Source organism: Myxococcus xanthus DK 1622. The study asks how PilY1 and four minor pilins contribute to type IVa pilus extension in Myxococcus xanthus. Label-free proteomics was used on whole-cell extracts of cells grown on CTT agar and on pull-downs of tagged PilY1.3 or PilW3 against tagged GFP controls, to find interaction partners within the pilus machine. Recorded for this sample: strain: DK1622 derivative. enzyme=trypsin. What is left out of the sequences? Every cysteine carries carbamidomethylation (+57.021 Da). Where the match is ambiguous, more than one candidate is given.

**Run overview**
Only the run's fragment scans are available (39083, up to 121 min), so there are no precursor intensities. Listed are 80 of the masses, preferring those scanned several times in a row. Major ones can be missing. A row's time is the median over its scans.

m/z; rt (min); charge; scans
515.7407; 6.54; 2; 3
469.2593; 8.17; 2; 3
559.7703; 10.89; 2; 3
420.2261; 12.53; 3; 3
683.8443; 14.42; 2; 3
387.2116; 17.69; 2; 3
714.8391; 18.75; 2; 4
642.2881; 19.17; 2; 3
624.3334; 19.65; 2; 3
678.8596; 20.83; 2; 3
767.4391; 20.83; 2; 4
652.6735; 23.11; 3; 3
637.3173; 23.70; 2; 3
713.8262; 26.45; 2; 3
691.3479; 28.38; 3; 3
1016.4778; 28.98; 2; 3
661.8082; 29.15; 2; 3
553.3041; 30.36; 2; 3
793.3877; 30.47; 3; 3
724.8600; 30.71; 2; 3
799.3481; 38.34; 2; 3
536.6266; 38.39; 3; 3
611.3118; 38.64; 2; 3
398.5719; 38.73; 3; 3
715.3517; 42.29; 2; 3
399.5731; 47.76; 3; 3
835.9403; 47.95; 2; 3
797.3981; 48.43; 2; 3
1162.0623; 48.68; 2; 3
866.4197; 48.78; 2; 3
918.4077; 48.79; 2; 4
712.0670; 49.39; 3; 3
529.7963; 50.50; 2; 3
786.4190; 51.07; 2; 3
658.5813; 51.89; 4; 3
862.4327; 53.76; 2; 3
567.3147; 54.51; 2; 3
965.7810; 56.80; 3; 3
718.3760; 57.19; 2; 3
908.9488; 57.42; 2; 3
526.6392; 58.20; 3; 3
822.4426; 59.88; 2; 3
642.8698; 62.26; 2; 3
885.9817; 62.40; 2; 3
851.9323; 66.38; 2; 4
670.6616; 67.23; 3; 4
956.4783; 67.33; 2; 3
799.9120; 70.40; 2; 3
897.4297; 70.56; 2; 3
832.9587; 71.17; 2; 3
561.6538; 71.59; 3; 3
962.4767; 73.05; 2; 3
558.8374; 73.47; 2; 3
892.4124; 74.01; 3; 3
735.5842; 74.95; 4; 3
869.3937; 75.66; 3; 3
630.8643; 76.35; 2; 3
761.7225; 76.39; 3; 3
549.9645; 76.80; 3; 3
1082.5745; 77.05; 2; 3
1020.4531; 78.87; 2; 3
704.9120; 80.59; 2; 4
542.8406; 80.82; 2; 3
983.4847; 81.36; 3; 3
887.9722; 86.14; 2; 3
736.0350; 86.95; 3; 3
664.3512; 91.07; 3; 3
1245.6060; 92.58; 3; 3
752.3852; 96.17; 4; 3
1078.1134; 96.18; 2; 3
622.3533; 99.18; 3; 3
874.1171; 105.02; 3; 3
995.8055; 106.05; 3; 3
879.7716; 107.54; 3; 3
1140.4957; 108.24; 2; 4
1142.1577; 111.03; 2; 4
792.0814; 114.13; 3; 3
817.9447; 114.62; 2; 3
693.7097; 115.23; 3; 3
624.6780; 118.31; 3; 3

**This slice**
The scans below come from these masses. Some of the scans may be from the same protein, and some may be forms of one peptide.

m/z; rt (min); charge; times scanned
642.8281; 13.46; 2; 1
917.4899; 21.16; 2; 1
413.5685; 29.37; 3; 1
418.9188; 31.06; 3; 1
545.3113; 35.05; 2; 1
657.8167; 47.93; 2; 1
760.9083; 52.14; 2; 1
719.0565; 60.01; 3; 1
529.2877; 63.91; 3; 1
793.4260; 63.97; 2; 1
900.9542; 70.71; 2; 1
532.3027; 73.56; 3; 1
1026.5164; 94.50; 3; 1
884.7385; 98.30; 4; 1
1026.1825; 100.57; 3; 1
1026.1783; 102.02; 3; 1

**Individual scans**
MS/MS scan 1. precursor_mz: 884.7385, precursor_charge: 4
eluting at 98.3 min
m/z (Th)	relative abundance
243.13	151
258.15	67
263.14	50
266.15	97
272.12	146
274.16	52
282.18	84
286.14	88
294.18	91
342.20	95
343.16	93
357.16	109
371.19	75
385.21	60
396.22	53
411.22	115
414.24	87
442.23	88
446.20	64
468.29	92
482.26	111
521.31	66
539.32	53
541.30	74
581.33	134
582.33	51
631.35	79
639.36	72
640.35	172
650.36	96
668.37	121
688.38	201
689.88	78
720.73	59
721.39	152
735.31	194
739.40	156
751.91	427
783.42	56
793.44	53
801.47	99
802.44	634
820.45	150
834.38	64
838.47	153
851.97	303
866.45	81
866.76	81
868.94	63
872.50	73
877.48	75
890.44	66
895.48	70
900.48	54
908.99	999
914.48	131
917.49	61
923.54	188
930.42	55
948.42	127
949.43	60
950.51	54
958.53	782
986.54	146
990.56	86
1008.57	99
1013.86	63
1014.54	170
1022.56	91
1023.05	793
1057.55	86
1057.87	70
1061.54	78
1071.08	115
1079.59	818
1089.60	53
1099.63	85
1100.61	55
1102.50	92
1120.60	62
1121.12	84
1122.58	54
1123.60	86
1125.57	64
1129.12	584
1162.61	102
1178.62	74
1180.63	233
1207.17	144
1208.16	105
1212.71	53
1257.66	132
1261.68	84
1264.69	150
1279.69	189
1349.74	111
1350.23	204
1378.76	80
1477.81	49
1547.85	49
Leading candidate: VGTPIAEAVGLDGVVLEVNVTPNRPDALSHLGVAR (confidence 98%)
Annotated peaks: 908.99 is y17^2 | 1079.59 is y20^2 | 1023.05 is y19^2 | 958.53 is y18^2 | 802.44 is y15^2 | 1129.12 is y21^2 | 751.91 is y14^2 | 851.97 is y16^2 | 1180.63 is b13 | 1350.23 is y26^2 iso1 | 1279.69 is b14 | 923.54 is y9 | 1014.54 is y19-NH3^2 | 739.40 is b8 | 838.47 is b9 | 721.39 is b8-H2O | 243.13 is int LE | 820.45 is b9-H2O | 1264.69 is y24^2 | 272.12 is int AEA | 1207.17 is y23^2 | 581.33 is int PIAEAV | 668.37 is b7 | 411.22 is int PIAE | 1071.08 is y20-NH3^2 | 1349.74 is y26^2 | 482.26 is int PIAEA | 1162.61 is b13-H2O | 1008.57 is b11 | 650.36 is b7-H2O | 342.20 is int VLE | 343.16 is int EVN | 468.29 is b5 | 286.14 is int GLD | 414.24 is int VNVT | 990.56 is b11-H2O | 1123.60 is b12 | 1261.68 is b14-H2O | 282.18 is int PIA | 1378.76 is b15 | 877.48 is b10-H2O | 371.19 is int AEAV | 639.36 is y18^3 | 895.48 is b10 | 258.15 is b3 | 521.31 is b6-H2O | 1120.60 is y21-NH3^2 | 385.21 is int IAEA | 900.48 is y17-NH3^2 | 539.32 is b6 | 793.44 is y15-H2O^2

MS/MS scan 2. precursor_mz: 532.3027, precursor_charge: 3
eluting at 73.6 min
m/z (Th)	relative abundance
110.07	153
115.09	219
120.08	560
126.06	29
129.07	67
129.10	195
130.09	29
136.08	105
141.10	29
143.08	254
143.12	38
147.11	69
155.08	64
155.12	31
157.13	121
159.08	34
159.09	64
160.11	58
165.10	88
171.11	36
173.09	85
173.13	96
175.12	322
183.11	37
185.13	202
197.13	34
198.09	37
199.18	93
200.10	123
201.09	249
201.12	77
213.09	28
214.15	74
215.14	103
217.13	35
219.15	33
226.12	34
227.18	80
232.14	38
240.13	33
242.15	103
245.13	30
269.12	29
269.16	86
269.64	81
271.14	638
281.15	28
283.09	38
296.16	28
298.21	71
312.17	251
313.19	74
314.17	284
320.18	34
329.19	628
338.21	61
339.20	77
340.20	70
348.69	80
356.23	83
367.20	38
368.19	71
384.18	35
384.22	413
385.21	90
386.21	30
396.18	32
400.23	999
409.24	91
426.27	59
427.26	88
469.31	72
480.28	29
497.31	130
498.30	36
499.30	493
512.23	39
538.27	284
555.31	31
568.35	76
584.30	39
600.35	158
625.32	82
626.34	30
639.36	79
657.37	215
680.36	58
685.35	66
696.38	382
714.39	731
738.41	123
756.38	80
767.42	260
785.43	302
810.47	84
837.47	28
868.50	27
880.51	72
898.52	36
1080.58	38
Leading candidate: AAQLIAELAGGTVAPGR (confidence 99%)
Annotated peaks: 400.23 is y4 | 714.39 is y8 | 271.14 is b3 | 329.19 is y3 | 499.30 is y5 | 384.22 is b4 | 696.38 is y8-H2O | 175.12 is y1 | 785.43 is y9 | 314.17 is int IAE | 767.42 is y9-H2O | 143.08 is b2 | 312.17 is y3-NH3 | 201.09 is int AE | 115.09 is a2 | 657.37 is y7 | 185.13 is int IA | 600.35 is y6 | 497.31 is b5 | 200.10 is int AQ | 157.13 is int IA-CO | 242.15 is int QL | 173.13 is int TV-CO | 199.18 is int LI-CO | 385.21 is int AELA | 427.26 is int LIAE | 165.10 is y3^2 | 173.09 is int AE-CO | 810.47 is b8 | 356.23 is a4 | 227.18 is int LI | 348.69 is y8-H2O^2 | 639.36 is y7-H2O | 201.12 is int TV | 568.35 is b6 | 214.15 is int QL-CO | 313.19 is int AQL | 469.31 is a5 | 298.21 is int LIA | 129.07 is int AG | 155.08 is int PG | 426.27 is int AQLI | 680.36 is b7-NH3 | 143.12 is int VA-CO | 367.20 is b4-NH3 | 232.14 is y2 | 1080.58 is y12-H2O | 183.11 is int TV-H2O | 171.11 is int VA | 898.52 is y10 | 159.08 is int GT | 226.12 is int APG | 320.18 is y7-H2O^2 | 480.28 is b5-NH3 | 296.16 is int IAE-H2O

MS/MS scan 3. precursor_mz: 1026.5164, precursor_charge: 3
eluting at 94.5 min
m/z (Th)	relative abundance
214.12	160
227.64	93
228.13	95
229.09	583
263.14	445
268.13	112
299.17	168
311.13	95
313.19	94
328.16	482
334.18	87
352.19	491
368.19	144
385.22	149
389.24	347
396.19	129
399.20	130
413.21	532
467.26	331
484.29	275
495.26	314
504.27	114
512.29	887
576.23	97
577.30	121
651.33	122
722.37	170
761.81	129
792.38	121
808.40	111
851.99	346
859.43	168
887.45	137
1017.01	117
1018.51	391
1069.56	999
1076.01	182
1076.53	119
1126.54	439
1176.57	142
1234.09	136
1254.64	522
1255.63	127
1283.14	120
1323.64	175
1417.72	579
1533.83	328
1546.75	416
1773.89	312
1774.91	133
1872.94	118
Leading candidate: AINNVVDVTN(deam)YVNLEYGQPLHAFDLEK picked at isotope +1 (confidence 90%)
Annotated peaks: 1069.56 is y9 | 512.29 is b5 | 229.09 is int NN | 1417.72 is b13 | 413.21 is b4 | 1254.64 is y11 | 328.16 is int NNV | 263.14 is int YV | 1126.54 is y19^2 | 1546.75 is y13 | 1018.51 is y17^2 | 389.24 is y3 | 495.26 is b5-NH3 | 1773.89 is y15 | 1076.01 is y18^2 | 1323.64 is y23-H2O^2 | 722.37 is y6 | 859.43 is y7 | 299.17 is b3 | 214.12 is int NV | 385.22 is a4 | 887.45 is y15^2 | 396.19 is b4-NH3 | 651.33 is y5 | 1283.14 is y22^2 | 1872.94 is y16 | 504.27 is y4 | 808.40 is b8-NH3 | 228.13 is int IN | 313.19 is int NVV

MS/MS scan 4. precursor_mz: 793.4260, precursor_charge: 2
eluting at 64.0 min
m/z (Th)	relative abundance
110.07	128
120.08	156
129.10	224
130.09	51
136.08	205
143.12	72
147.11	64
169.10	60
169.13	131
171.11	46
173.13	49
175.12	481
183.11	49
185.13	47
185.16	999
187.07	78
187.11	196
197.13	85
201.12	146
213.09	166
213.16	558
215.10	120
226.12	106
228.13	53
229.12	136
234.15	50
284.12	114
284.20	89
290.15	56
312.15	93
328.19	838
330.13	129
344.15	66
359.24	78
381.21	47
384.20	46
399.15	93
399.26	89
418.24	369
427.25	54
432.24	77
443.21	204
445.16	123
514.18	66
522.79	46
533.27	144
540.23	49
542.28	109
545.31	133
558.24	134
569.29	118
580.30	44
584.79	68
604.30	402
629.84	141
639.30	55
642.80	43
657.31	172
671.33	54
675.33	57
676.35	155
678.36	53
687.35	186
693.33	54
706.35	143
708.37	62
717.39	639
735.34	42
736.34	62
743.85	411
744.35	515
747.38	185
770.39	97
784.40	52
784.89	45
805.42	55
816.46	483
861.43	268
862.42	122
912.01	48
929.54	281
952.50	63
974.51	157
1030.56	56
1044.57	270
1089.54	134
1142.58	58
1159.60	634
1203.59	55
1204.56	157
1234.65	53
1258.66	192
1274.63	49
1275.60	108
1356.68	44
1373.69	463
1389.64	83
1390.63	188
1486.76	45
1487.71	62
Leading candidate: VLDVDDLVIADKDR (confidence 99%)
Annotated peaks: 185.16 is a2 | 328.19 is b3 | 717.39 is y6 | 1159.60 is y10 | 213.16 is b2 | 816.46 is y7 | 175.12 is y1 | 1373.69 is y12 | 604.30 is y5 | 418.24 is y3 | 929.54 is y8 | 1044.57 is y9 | 443.21 is int LDVD | 187.11 is int DV-CO | 1258.66 is y11 | 687.35 is y12^2 | 657.31 is b6 | 201.12 is int LD-CO | 533.27 is y4 | 629.84 is y11^2 | 229.12 is int LD | 330.13 is int DVD | 445.16 is int DVDD | 215.10 is int DV | 542.28 is b5 | 770.39 is b7 | 284.20 is int VIA | 399.26 is a4 | 187.07 is int AD | 344.15 is int DDL | 1142.58 is y10-NH3 | 290.15 is y2 | 639.30 is b6-H2O | 427.25 is b4 | 185.13 is int IA | 522.79 is y9^2 | 580.30 is y10^2
Another precursor seems to contribute: VPDANDLNAMGEALR (2+, m/z 793.38): 197.13 is b2 | 312.15 is b3 | 359.24 is y3 | 545.31 is y5 | 676.35 is y6 | 747.38 is y7 | 861.43 is y8 | 974.51 is y9 | 1089.54 is y10 | 1389.64 is y13

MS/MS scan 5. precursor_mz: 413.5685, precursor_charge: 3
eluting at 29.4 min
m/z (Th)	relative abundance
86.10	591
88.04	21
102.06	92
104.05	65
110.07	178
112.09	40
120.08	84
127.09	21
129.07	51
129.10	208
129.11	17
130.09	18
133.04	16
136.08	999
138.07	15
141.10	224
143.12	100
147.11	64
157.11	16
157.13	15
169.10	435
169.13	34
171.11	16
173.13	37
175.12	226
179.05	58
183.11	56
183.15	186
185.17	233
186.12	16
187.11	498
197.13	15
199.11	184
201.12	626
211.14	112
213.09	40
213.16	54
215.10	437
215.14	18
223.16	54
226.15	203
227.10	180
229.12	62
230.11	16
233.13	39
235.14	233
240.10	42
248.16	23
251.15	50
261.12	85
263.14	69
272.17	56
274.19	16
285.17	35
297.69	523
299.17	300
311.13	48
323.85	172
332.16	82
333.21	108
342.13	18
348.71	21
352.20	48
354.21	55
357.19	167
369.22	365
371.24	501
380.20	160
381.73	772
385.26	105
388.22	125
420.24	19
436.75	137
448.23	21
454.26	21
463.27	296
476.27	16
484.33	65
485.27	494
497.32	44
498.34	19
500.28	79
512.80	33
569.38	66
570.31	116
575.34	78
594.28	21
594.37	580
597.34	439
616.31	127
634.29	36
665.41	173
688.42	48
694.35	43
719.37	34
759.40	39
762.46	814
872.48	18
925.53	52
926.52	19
Leading candidate: VDVYPAPKPPR (confidence 99%)
Annotated peaks: 136.08 is immonium Y | 762.46 is y7 | 381.73 is y7^2 | 594.37 is y5 | 297.69 is y5^2 | 187.11 is a2 | 215.10 is b2 | 169.10 is int PA | 369.22 is y3 | 463.27 is y8^2 | 235.14 is int VY-CO | 175.12 is y1 | 141.10 is int PA-CO | 226.15 is int PK | 665.41 is y6 | 570.31 is y10^2 | 333.21 is y6^2 | 261.12 is int YP | 332.16 is int YPA | 263.14 is int VY | 272.17 is y2 | 925.53 is y8 | 352.20 is y3-NH3 | 497.32 is y4 | 112.09 is immonium R-NH3 | 233.13 is int YP-CO | 512.80 is y9^2 | 88.04 is immonium D | 157.11 is y1-H2O

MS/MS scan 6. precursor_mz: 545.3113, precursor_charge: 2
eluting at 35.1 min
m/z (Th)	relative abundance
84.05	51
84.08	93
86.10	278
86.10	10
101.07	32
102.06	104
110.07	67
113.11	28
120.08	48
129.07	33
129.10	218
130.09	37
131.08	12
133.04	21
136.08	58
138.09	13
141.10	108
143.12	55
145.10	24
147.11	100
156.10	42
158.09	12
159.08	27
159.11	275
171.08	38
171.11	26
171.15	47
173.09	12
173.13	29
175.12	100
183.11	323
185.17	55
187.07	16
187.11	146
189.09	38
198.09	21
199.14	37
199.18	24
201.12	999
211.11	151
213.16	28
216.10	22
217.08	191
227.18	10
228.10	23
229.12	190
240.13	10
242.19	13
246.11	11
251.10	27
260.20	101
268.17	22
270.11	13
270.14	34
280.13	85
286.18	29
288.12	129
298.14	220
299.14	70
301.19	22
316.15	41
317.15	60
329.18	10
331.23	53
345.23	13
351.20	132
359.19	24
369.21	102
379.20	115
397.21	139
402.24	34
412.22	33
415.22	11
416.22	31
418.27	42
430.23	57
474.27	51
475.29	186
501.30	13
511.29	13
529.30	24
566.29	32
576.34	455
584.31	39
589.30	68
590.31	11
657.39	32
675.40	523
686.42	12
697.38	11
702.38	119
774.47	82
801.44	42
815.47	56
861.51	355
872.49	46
Leading candidate: EVSVVTGSALK (confidence 99%)
Annotated peaks: 201.12 is a2 | 675.40 is y7 | 576.34 is y6 | 861.51 is y9 | 86.10 is immonium L/I | 159.11 is int VS-CO | 298.14 is b3-H2O | 129.10 is y1-H2O | 229.12 is b2 | 475.29 is y5 | 211.11 is b2-H2O | 187.11 is int VS | 397.21 is b4-H2O | 102.06 is a1 | 260.20 is y2 | 147.11 is y1 | 84.08 is immonium K-NH3 | 774.47 is y8 | 317.15 is int TGSA | 331.23 is y3 | 84.05 is immonium E-H2O | 171.15 is int VV-CO | 418.27 is y4 | 316.15 is b3 | 199.14 is int VV | 130.09 is y1-NH3 | 657.39 is y7-H2O | 286.18 is int VSV | 159.08 is int TG | 228.10 is int TGS-H2O | 216.10 is int GSA | 268.17 is int VSV-H2O | 198.09 is int GSA-H2O | 242.19 is y2-H2O | 131.08 is int TG-CO | 415.22 is b4 | 246.11 is int TGS | 329.18 is int GSAL

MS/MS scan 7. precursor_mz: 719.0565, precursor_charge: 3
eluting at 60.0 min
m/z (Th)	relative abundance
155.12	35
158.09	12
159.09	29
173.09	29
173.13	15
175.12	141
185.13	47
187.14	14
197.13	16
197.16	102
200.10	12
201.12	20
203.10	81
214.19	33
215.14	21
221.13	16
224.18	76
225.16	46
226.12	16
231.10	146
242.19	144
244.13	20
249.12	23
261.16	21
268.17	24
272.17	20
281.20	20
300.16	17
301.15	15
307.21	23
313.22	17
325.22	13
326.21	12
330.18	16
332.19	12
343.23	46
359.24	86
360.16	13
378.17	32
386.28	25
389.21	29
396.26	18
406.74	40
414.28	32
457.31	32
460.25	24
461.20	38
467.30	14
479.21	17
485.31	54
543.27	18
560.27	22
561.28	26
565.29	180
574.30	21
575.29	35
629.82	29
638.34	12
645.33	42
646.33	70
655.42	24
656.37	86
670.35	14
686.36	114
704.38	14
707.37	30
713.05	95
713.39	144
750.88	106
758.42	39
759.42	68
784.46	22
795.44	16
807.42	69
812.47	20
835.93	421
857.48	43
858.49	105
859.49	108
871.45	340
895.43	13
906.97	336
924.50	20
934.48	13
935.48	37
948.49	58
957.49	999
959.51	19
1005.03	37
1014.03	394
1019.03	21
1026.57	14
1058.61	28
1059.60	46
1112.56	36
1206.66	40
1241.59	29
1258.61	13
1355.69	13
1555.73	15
Leading candidate: KLTAAGLEIEGMERPAEALR (confidence 99%)
Annotated peaks: 957.49 is y18^2 | 835.93 is y15^2 | 1014.03 is y19^2 | 871.45 is y16^2 | 906.97 is y17^2 | 565.29 is y10^2 | 242.19 is b2 | 713.39 is precursor-NH3^3 | 175.12 is y1 | 686.36 is y12^2 | 750.88 is y13^2 | 713.05 is precursor-H2O^3 | 359.24 is y3 | 656.37 is y6 | 224.18 is b2-H2O | 807.42 is y14^2 | 948.49 is y18-H2O^2 | 485.31 is b5 | 185.13 is int AL | 343.23 is b3 | 225.16 is b2-NH3 | 406.74 is y7^2 | 1005.03 is y19-H2O^2 | 1112.56 is y10-NH3 | 214.19 is a2 | 457.31 is a5 | 629.82 is y11^2 | 173.09 is int TA | 1241.59 is y11-NH3 | 655.42 is b7 | 784.46 is b8 | 215.14 is int LT | 812.47 is y7 | 244.13 is int TAA | 396.26 is b4-H2O | 300.16 is int GLE | 795.44 is y7-NH3 | 226.12 is int TAA-H2O | 197.13 is int LT-H2O | 301.15 is int TAAG | 467.30 is b5-H2O | 187.14 is int LT-CO | 1026.57 is b10 | 1258.61 is y11 | 934.48 is b18^2 | 325.22 is b3-H2O | 158.09 is y1-NH3 | 200.10 is int AAG | 326.21 is b3-NH3
Another precursor seems to contribute: TEFTVVLANAGANK (2+, m/z 717.88): 231.10 is b2 | 261.16 is y2 | 332.19 is y3 | 378.17 is b3 | 389.21 is y4 | 460.25 is y5 | 479.21 is b4 | 574.30 is y6 | 645.33 is y7 | 758.42 is y8 | 857.48 is y9

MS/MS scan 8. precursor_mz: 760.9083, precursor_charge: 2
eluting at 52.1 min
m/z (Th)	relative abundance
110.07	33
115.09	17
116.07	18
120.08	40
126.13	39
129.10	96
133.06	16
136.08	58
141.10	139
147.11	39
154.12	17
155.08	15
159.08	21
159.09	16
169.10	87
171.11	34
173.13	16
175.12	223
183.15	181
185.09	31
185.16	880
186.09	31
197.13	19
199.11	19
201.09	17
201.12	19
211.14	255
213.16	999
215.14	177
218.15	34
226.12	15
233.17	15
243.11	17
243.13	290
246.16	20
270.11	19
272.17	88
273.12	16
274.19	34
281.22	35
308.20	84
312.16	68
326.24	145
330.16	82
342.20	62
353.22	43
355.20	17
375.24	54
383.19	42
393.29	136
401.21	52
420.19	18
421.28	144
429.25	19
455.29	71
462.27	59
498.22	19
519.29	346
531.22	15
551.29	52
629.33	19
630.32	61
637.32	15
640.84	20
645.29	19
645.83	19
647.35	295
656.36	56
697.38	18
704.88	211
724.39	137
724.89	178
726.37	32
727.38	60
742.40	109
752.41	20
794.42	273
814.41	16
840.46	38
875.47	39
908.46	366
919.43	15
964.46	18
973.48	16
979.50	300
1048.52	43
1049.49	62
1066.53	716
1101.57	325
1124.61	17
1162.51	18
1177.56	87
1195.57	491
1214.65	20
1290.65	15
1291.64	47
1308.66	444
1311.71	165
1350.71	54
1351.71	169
Leading candidate: LVLESANFQGSTVR (confidence 99%)
Annotated peaks: 213.16 is b2 | 185.16 is a2 | 1066.53 is y10 | 1195.57 is y11 | 1308.66 is y12 | 908.46 is y8 | 519.29 is y5 | 979.50 is y9 | 647.35 is y6 | 243.13 is int LE | 794.42 is y7 | 175.12 is y1 | 215.14 is int LE-CO | 326.24 is b3 | 1177.56 is y11-H2O | 330.16 is int LES | 455.29 is b4 | 312.16 is int LES-H2O | 1049.49 is y10-NH3 | 342.20 is int VLE | 630.32 is y6-NH3 | 462.27 is y4 | 375.24 is y3 | 1291.64 is y12-NH3 | 1048.52 is y10-H2O | 120.08 is immonium F | 274.19 is y2 | 186.09 is int AN | 159.08 is int SA | 201.12 is int TV | 645.83 is y12-H2O^2 | 420.19 is int SANF | 273.12 is int SAN | 173.13 is int TV-CO | 1290.65 is y12-H2O

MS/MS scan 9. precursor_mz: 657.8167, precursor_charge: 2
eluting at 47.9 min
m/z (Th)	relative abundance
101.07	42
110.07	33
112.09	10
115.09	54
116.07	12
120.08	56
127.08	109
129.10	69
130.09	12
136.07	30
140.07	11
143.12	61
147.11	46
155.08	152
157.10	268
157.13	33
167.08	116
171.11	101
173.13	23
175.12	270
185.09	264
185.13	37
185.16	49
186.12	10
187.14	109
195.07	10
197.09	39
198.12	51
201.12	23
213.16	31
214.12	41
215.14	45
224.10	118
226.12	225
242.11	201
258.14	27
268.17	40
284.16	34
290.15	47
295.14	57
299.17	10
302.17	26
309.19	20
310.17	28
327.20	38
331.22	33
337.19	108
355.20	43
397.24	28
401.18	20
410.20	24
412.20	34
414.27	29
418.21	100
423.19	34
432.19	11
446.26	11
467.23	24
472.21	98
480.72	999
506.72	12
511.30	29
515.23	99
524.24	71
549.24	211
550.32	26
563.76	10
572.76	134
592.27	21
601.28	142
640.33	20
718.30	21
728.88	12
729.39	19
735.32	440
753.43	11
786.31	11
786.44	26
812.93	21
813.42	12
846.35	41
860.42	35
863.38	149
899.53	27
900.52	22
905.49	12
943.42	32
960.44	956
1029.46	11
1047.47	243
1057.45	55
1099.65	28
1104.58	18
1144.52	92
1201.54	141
Leading candidate: IGPSPQWMQDR (confidence 99%)
Annotated peaks: 480.72 is y7^2 | 960.44 is y7 | 735.32 is y5 | 175.12 is y1 | 157.10 is int PS-CO | 185.09 is int PS | 1047.47 is y8 | 226.12 is int PQ | 549.24 is y4 | 242.11 is int GPS | 155.08 is int GP | 863.38 is y6 | 601.28 is y10^2 | 1201.54 is y10 | 572.76 is y9^2 | 224.10 is int GPS-H2O | 167.08 is int PS-H2O | 127.08 is int GP-CO | 337.19 is b4-H2O | 171.11 is b2 | 418.21 is y3 | 515.23 is y8-H2O^2 | 472.21 is y7-NH3^2 | 1144.52 is y9 | 524.24 is y8^2 | 143.12 is a2 | 198.12 is int PQ-CO | 290.15 is y2 | 355.20 is b4 | 101.07 is immonium Q | 846.35 is y6-NH3 | 268.17 is b3 | 327.20 is a4 | 412.20 is int PQW | 423.19 is y6-H2O^2 | 410.20 is int PSPQ | 592.27 is y10-H2O^2 | 718.30 is y5-NH3 | 401.18 is y3-NH3 | 1029.46 is y8-H2O | 432.19 is y6^2 | 563.76 is y9-H2O^2 | 112.09 is immonium R-NH3

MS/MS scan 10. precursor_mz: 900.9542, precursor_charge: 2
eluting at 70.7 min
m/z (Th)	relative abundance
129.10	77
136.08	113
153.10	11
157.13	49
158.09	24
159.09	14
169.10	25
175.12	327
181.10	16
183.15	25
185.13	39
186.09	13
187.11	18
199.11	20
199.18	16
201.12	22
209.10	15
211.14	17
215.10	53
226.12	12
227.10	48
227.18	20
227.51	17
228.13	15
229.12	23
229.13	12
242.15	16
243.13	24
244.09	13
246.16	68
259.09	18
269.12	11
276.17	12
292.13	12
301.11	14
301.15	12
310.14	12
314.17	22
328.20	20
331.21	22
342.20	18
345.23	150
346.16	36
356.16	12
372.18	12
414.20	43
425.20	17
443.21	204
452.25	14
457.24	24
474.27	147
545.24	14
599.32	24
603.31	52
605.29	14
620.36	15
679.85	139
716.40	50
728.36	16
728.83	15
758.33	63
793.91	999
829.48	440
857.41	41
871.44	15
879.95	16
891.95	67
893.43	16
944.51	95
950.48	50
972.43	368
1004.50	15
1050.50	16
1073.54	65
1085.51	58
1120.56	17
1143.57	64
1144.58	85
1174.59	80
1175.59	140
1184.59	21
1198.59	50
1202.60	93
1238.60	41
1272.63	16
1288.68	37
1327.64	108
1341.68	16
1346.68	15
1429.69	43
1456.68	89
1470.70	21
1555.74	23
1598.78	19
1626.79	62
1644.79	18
Leading candidate: VDVEREEDLLEEVAR (confidence 99%)
Annotated peaks: 793.91 is y13^2 | 829.48 is y7 | 972.43 is b8 | 175.12 is y1 | 443.21 is b4 | 345.23 is y3 | 474.27 is y4 | 679.85 is y11^2 | 1327.64 is b11 | 944.51 is y8 | 1202.60 is y10 | 1456.68 is b12 | 246.16 is y2 | 891.95 is precursor-H2O^2 | 1073.54 is y9 | 1626.79 is b14 | 1085.51 is b9 | 215.10 is b2 | 603.31 is y5 | 716.40 is y6 | 1198.59 is b10 | 857.41 is b7 | 599.32 is b5 | 158.09 is y1-NH3 | 457.24 is y4-NH3 | 243.13 is int LE | 1555.74 is b13 | 229.12 is int VE | 314.17 is b3 | 201.12 is int VE-CO | 1184.59 is y10-H2O | 1470.70 is y12-NH3 | 227.18 is int LL | 328.20 is y3-NH3 | 187.11 is a2 | 259.09 is int EE | 342.20 is int DLL | 425.20 is b4-H2O | 199.18 is int LL-CO | 728.36 is b6 | 1341.68 is y11-NH3 | 728.83 is b12^2 | 229.13 is y2-NH3

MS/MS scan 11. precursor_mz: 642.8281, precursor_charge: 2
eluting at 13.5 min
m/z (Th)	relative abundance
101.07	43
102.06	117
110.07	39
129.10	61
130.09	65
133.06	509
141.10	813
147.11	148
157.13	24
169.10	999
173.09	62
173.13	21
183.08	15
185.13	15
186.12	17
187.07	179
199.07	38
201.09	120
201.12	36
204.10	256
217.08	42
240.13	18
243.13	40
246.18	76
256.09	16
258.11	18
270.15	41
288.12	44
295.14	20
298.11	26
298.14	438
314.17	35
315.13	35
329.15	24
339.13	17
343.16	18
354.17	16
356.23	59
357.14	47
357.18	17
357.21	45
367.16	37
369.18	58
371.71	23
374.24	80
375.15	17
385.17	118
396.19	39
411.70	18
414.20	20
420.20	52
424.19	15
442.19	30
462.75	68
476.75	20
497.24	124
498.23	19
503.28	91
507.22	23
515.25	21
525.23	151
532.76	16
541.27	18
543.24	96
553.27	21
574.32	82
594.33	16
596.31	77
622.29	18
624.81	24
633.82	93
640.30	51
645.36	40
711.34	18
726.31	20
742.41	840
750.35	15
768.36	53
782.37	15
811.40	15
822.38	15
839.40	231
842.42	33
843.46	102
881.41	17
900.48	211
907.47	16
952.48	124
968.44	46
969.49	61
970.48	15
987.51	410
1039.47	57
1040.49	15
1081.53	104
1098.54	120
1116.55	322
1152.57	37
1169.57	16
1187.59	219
Leading candidate: PAESGTPAAEQVK (confidence 99%)
Annotated peaks: 169.10 is b2 | 742.41 is y7 | 141.10 is a2 | 298.14 is b3 | 987.51 is y10 | 1116.55 is y11 | 1187.59 is y12 | 900.48 is y9 | 525.23 is b6-H2O | 147.11 is y1 | 497.24 is int PAAEQ | 1098.54 is y11-H2O | 201.09 is int AE | 385.17 is b4 | 102.06 is immonium E | 843.46 is y8 | 543.24 is b6 | 633.82 is precursor-H2O^2 | 503.28 is y4 | 574.32 is y5 | 374.24 is y3 | 246.18 is y2 | 130.09 is y1-NH3 | 173.09 is int AE-CO | 129.10 is y1-H2O | 356.23 is y3-H2O | 369.18 is int PAAE | 1039.47 is b11 | 357.21 is y3-NH3 | 288.12 is int AES | 101.07 is immonium Q | 217.08 is int ES | 270.15 is a3 | 645.36 is y6 | 199.07 is int ES-H2O | 367.16 is b4-H2O | 442.19 is b5 | 329.15 is int AEQ | 371.71 is y7^2 | 515.25 is a6 | 414.20 is a5 | 258.11 is int EQ | 622.29 is b7-H2O | 343.16 is int SGTP | 711.34 is b8 | 240.13 is int PAA | 375.15 is int ESGT | 357.18 is a4 | 1169.57 is y12-H2O | 183.08 is int AE-H2O | 970.48 is y10-NH3 | 782.37 is b9 | 424.19 is b5-H2O

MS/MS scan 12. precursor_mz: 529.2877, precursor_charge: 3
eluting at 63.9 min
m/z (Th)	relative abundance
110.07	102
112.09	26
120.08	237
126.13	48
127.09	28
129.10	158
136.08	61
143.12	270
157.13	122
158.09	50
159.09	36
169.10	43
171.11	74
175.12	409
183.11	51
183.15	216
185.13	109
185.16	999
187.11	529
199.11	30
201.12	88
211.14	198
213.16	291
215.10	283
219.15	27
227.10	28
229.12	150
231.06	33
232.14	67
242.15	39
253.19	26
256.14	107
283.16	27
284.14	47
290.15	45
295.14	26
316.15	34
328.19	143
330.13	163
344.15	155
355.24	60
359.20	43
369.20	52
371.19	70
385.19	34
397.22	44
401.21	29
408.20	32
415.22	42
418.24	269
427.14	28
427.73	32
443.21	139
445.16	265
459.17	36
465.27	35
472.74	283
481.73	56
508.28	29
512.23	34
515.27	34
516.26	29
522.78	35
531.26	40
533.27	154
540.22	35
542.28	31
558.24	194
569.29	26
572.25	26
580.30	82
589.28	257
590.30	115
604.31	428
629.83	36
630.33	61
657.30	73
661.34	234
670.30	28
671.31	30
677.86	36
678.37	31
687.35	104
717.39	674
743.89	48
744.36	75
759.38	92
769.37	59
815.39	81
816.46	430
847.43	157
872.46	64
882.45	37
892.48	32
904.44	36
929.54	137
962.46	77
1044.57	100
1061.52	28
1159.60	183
The same neutral mass as scan 4, at another charge and at about the same time. The peaks in common include that scan's y6, y7, y8, y9, y10, y10^2, y11^2 and y12^2.
Leading candidate: VLDVDDLVIADKDR (confidence 99%)
Annotated peaks: 185.16 is a2 | 717.39 is y6 | 187.11 is int DV-CO | 816.46 is y7 | 604.31 is y5 | 175.12 is y1 | 213.16 is b2 | 215.10 is int DV | 418.24 is y3 | 445.16 is int DVDD | 1159.60 is y10 | 330.13 is int DVD | 344.15 is int DDL | 533.27 is y4 | 229.12 is int LD | 328.19 is b3 | 443.21 is int LDVD | 929.54 is y8 | 157.13 is int IA-CO | 185.13 is int IA | 687.35 is y12^2 | 1044.57 is y9 | 201.12 is int LD-CO | 580.30 is y10^2 | 657.30 is b6 | 158.09 is y1-NH3 | 743.89 is y13^2 | 290.15 is y2 | 359.20 is y6^2 | 629.83 is y11^2 | 465.27 is y8^2 | 231.06 is int DD | 542.28 is b5 | 401.21 is y3-NH3 | 112.09 is immonium R-NH3
Another precursor seems to contribute: GIPEDKAEVIVFANNFHGR (4+, m/z 529.03): 171.11 is b2 | 232.14 is y2 | 369.20 is y3 | 512.23 is b5 | 744.36 is y6 | 815.39 is y7 | 962.46 is y8 | 1061.52 is y9

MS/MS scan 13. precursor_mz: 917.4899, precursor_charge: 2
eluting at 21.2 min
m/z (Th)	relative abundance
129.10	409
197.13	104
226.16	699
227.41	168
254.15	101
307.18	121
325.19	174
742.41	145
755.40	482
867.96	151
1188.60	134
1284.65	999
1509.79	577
Leading candidate: VPQPKPAESGTPAAEQVK (confidence 90%)
Annotated peaks: 1284.65 is y13 | 226.16 is int PK | 1509.79 is y15 | 755.40 is y15^2 | 129.10 is y1-H2O | 325.19 is b3 | 867.96 is y17^2 | 742.41 is y7 | 307.18 is b3-H2O | 197.13 is b2

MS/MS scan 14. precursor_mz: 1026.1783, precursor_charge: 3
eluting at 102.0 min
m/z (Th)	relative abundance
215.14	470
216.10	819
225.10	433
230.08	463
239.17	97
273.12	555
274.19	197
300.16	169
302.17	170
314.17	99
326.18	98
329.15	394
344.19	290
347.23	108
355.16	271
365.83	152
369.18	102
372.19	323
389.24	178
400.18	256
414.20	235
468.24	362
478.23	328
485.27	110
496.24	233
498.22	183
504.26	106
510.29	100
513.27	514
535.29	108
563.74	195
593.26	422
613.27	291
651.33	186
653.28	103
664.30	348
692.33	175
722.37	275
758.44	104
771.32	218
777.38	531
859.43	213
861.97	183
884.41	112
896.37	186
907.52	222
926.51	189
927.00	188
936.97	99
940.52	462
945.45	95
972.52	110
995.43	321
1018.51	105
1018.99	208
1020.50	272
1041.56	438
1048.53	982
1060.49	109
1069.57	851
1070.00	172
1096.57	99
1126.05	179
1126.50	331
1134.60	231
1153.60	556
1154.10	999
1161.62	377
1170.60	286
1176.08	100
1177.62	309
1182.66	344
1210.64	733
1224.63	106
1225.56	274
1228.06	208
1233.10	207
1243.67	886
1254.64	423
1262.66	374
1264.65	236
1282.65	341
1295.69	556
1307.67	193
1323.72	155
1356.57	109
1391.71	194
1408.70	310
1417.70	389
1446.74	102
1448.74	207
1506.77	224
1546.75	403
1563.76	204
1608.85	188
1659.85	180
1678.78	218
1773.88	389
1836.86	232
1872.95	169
Leading candidate: AIN(deam)NVVDVTNYVNLEYGQPLHAFDLEK (confidence 95%)
Annotated peaks: 1069.57 is y9 | 513.27 is b5 | 1254.64 is y11 | 1546.75 is y13 | 329.15 is int N(deam)NV | 1773.88 is y15 | 1417.70 is b13 | 1282.65 is y22^2 | 478.23 is int VTNY | 722.37 is y6 | 1020.50 is precursor-NH3^3 | 414.20 is b4 | 496.24 is b5-NH3 | 859.43 is y7 | 1233.10 is y21^2 | 651.33 is y5 | 1659.85 is b15 | 1126.05 is y19^2 | 389.24 is y3 | 300.16 is b3 | 1872.95 is y16 | 485.27 is a5 | 972.52 is y8 | 535.29 is y9^2 | 504.26 is y4 | 1018.51 is y17^2 | 314.17 is int VVD | 936.97 is y16^2

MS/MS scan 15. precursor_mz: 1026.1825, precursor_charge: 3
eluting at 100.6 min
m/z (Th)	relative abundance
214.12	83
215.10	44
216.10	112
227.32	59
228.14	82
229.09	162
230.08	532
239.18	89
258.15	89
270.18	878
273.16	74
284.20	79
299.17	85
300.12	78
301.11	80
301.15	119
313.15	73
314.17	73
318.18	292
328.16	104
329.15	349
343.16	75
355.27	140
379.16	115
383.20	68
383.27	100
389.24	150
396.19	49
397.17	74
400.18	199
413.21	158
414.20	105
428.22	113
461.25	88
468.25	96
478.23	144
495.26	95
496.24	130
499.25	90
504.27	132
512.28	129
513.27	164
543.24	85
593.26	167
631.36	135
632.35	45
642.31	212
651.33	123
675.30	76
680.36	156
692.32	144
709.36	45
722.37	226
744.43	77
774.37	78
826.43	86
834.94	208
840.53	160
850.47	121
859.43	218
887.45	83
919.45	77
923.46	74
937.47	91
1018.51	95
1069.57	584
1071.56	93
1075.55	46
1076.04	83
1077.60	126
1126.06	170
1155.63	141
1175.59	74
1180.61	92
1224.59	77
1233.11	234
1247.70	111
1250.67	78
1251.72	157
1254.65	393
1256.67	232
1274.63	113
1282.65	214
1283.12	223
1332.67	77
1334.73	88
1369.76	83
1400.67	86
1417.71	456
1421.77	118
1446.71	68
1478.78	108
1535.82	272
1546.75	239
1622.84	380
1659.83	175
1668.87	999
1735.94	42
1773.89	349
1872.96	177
The same precursor as scan 14. A modification may sit on another residue here, which would move the fragments between the two sites. Recurring here: scan 14's y11, y13, y15, y16, y17^2, y19^2, y21^2 and y22^2.
Leading candidate: AINN(deam)VVDVTNYVNLEYGQPLHAFDLEK (confidence 70%) or AIN(deam)NVVDVTNYVNLEYGQPLHAFDLEK (confidence 20%)
These differ only in where the modification sits.
Annotated peaks for the leading candidate: 1069.57 is y9 | 1417.71 is b13 | 1254.65 is y11 | 329.15 is int NN(deam)V | 1773.89 is y15 | 1546.75 is y13 | 1233.11 is y21^2 | 722.37 is y6 | 859.43 is y7 | 1282.65 is y22^2 | 1872.96 is y16 | 1659.83 is b15 | 1126.06 is y19^2 | 513.27 is b5 | 389.24 is y3 | 478.23 is int VTNY | 504.27 is y4 | 496.24 is b5-NH3 | 651.33 is y5 | 379.16 is int TNY | 428.22 is int NN(deam)VV | 414.20 is b4 | 1018.51 is y17^2 | 495.26 is b5-H2O | 1180.61 is y10-NH3 | 258.15 is y2-H2O | 826.43 is b8 | 1400.67 is b13-NH3 | 299.17 is b3 | 887.45 is y15^2 | 1076.04 is y18^2 iso1 | 1224.59 is y21-NH3^2 | 343.16 is int INN(deam) | 1175.59 is y20^2 | 397.17 is b4-NH3 | 314.17 is int N(deam)VV | 1446.71 is y25^2 | 396.19 is b4-H2O | 1075.55 is y18^2 | 709.36 is y12^2

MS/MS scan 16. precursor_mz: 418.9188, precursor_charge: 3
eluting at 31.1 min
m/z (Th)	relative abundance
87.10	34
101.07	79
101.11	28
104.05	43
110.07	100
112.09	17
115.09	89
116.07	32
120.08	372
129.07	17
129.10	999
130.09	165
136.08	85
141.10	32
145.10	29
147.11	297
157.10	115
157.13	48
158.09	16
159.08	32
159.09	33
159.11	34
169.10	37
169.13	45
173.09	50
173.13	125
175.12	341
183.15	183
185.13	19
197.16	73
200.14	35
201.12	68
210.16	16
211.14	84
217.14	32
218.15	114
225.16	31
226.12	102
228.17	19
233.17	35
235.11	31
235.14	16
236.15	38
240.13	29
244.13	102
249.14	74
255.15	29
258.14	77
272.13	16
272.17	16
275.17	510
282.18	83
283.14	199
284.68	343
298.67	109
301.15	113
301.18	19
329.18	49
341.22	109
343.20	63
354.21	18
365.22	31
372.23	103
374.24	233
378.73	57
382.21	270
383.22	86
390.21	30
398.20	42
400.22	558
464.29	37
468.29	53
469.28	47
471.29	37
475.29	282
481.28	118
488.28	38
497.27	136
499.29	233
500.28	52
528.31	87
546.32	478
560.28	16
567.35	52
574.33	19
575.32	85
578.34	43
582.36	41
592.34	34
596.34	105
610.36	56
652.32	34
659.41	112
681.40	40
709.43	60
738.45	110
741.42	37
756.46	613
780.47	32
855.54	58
Leading candidate: VGDKVPLATVGAK (confidence 99%)
Annotated peaks: 129.10 is a2 | 756.46 is y8 | 400.22 is b4 | 275.17 is y3 | 546.32 is y6 | 147.11 is y1 | 475.29 is y5 | 382.21 is b4-H2O | 374.24 is y4 | 499.29 is b5 | 183.15 is int PL-CO | 130.09 is y1-NH3 | 481.28 is b5-H2O | 157.10 is b2 | 218.15 is y2 | 301.15 is int GDK | 659.41 is y7 | 738.45 is y8-H2O | 298.67 is b6^2 | 596.34 is b6 | 372.23 is a4 | 244.13 is a3 | 528.31 is y6-H2O | 211.14 is int PL | 282.18 is int PLA | 101.07 is int GA-CO | 258.14 is y3-NH3 | 201.12 is y2-NH3 | 343.20 is int DKV | 709.43 is b7 | 378.73 is y8^2 | 173.09 is int AT | 329.18 is int ATVG | 157.13 is int LA-CO | 578.34 is y12^2 | 471.29 is a5 | 200.14 is y2-H2O | 145.10 is int AT-CO | 101.11 is immonium K | 228.17 is int KV | 185.13 is int LA | 129.07 is int GA | 272.13 is b3

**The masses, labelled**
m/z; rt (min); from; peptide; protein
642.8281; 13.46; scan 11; PAESGTPAAEQVK; pheT
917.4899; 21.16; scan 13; VPQPKPAESGTPAAEQVK; pheT
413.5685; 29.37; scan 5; VDVYPAPKPPR; pheT
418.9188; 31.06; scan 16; VGDKVPLATVGAK; pheT
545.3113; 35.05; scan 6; EVSVVTGSALK; pheT
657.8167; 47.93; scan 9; IGPSPQWMQDR; pheT
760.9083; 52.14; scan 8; LVLESANFQGSTVR; pheT
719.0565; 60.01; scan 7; KLTAAGLEIEGMERPAEALR; pheT
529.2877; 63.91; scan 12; VLDVDDLVIADKDR; pheT
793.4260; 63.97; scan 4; VLDVDDLVIADKDR; pheT
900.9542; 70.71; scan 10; VDVEREEDLLEEVAR; pheT
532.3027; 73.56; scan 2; AAQLIAELAGGTVAPGR; pheT
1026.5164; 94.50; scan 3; AINNVVDVTN(deam)YVNLEYGQPLHAFDLEK picked at isotope +1; pheT
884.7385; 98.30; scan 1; VGTPIAEAVGLDGVVLEVNVTPNRPDALSHLGVAR; pheT
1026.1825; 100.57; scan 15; AINN(deam)VVDVTNYVNLEYGQPLHAFDLEK (site uncertain); pheT
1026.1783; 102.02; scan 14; AIN(deam)NVVDVTNYVNLEYGQPLHAFDLEK; pheT

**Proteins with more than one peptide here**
- Scans 1, 2, 3, 4, 5, 6, 7, 8, 9, 10, 11, 12, 13, 14, 15 and 16: 13 peptides of Phenylalanine--tRNA ligase beta subunit (pheT, Q1D6D9). These scans cover residues 35-54, 97-109, 154-217, 239-249, 257-283, 309-322, 344-357, 389-416 and 466-480 of its 815 residues.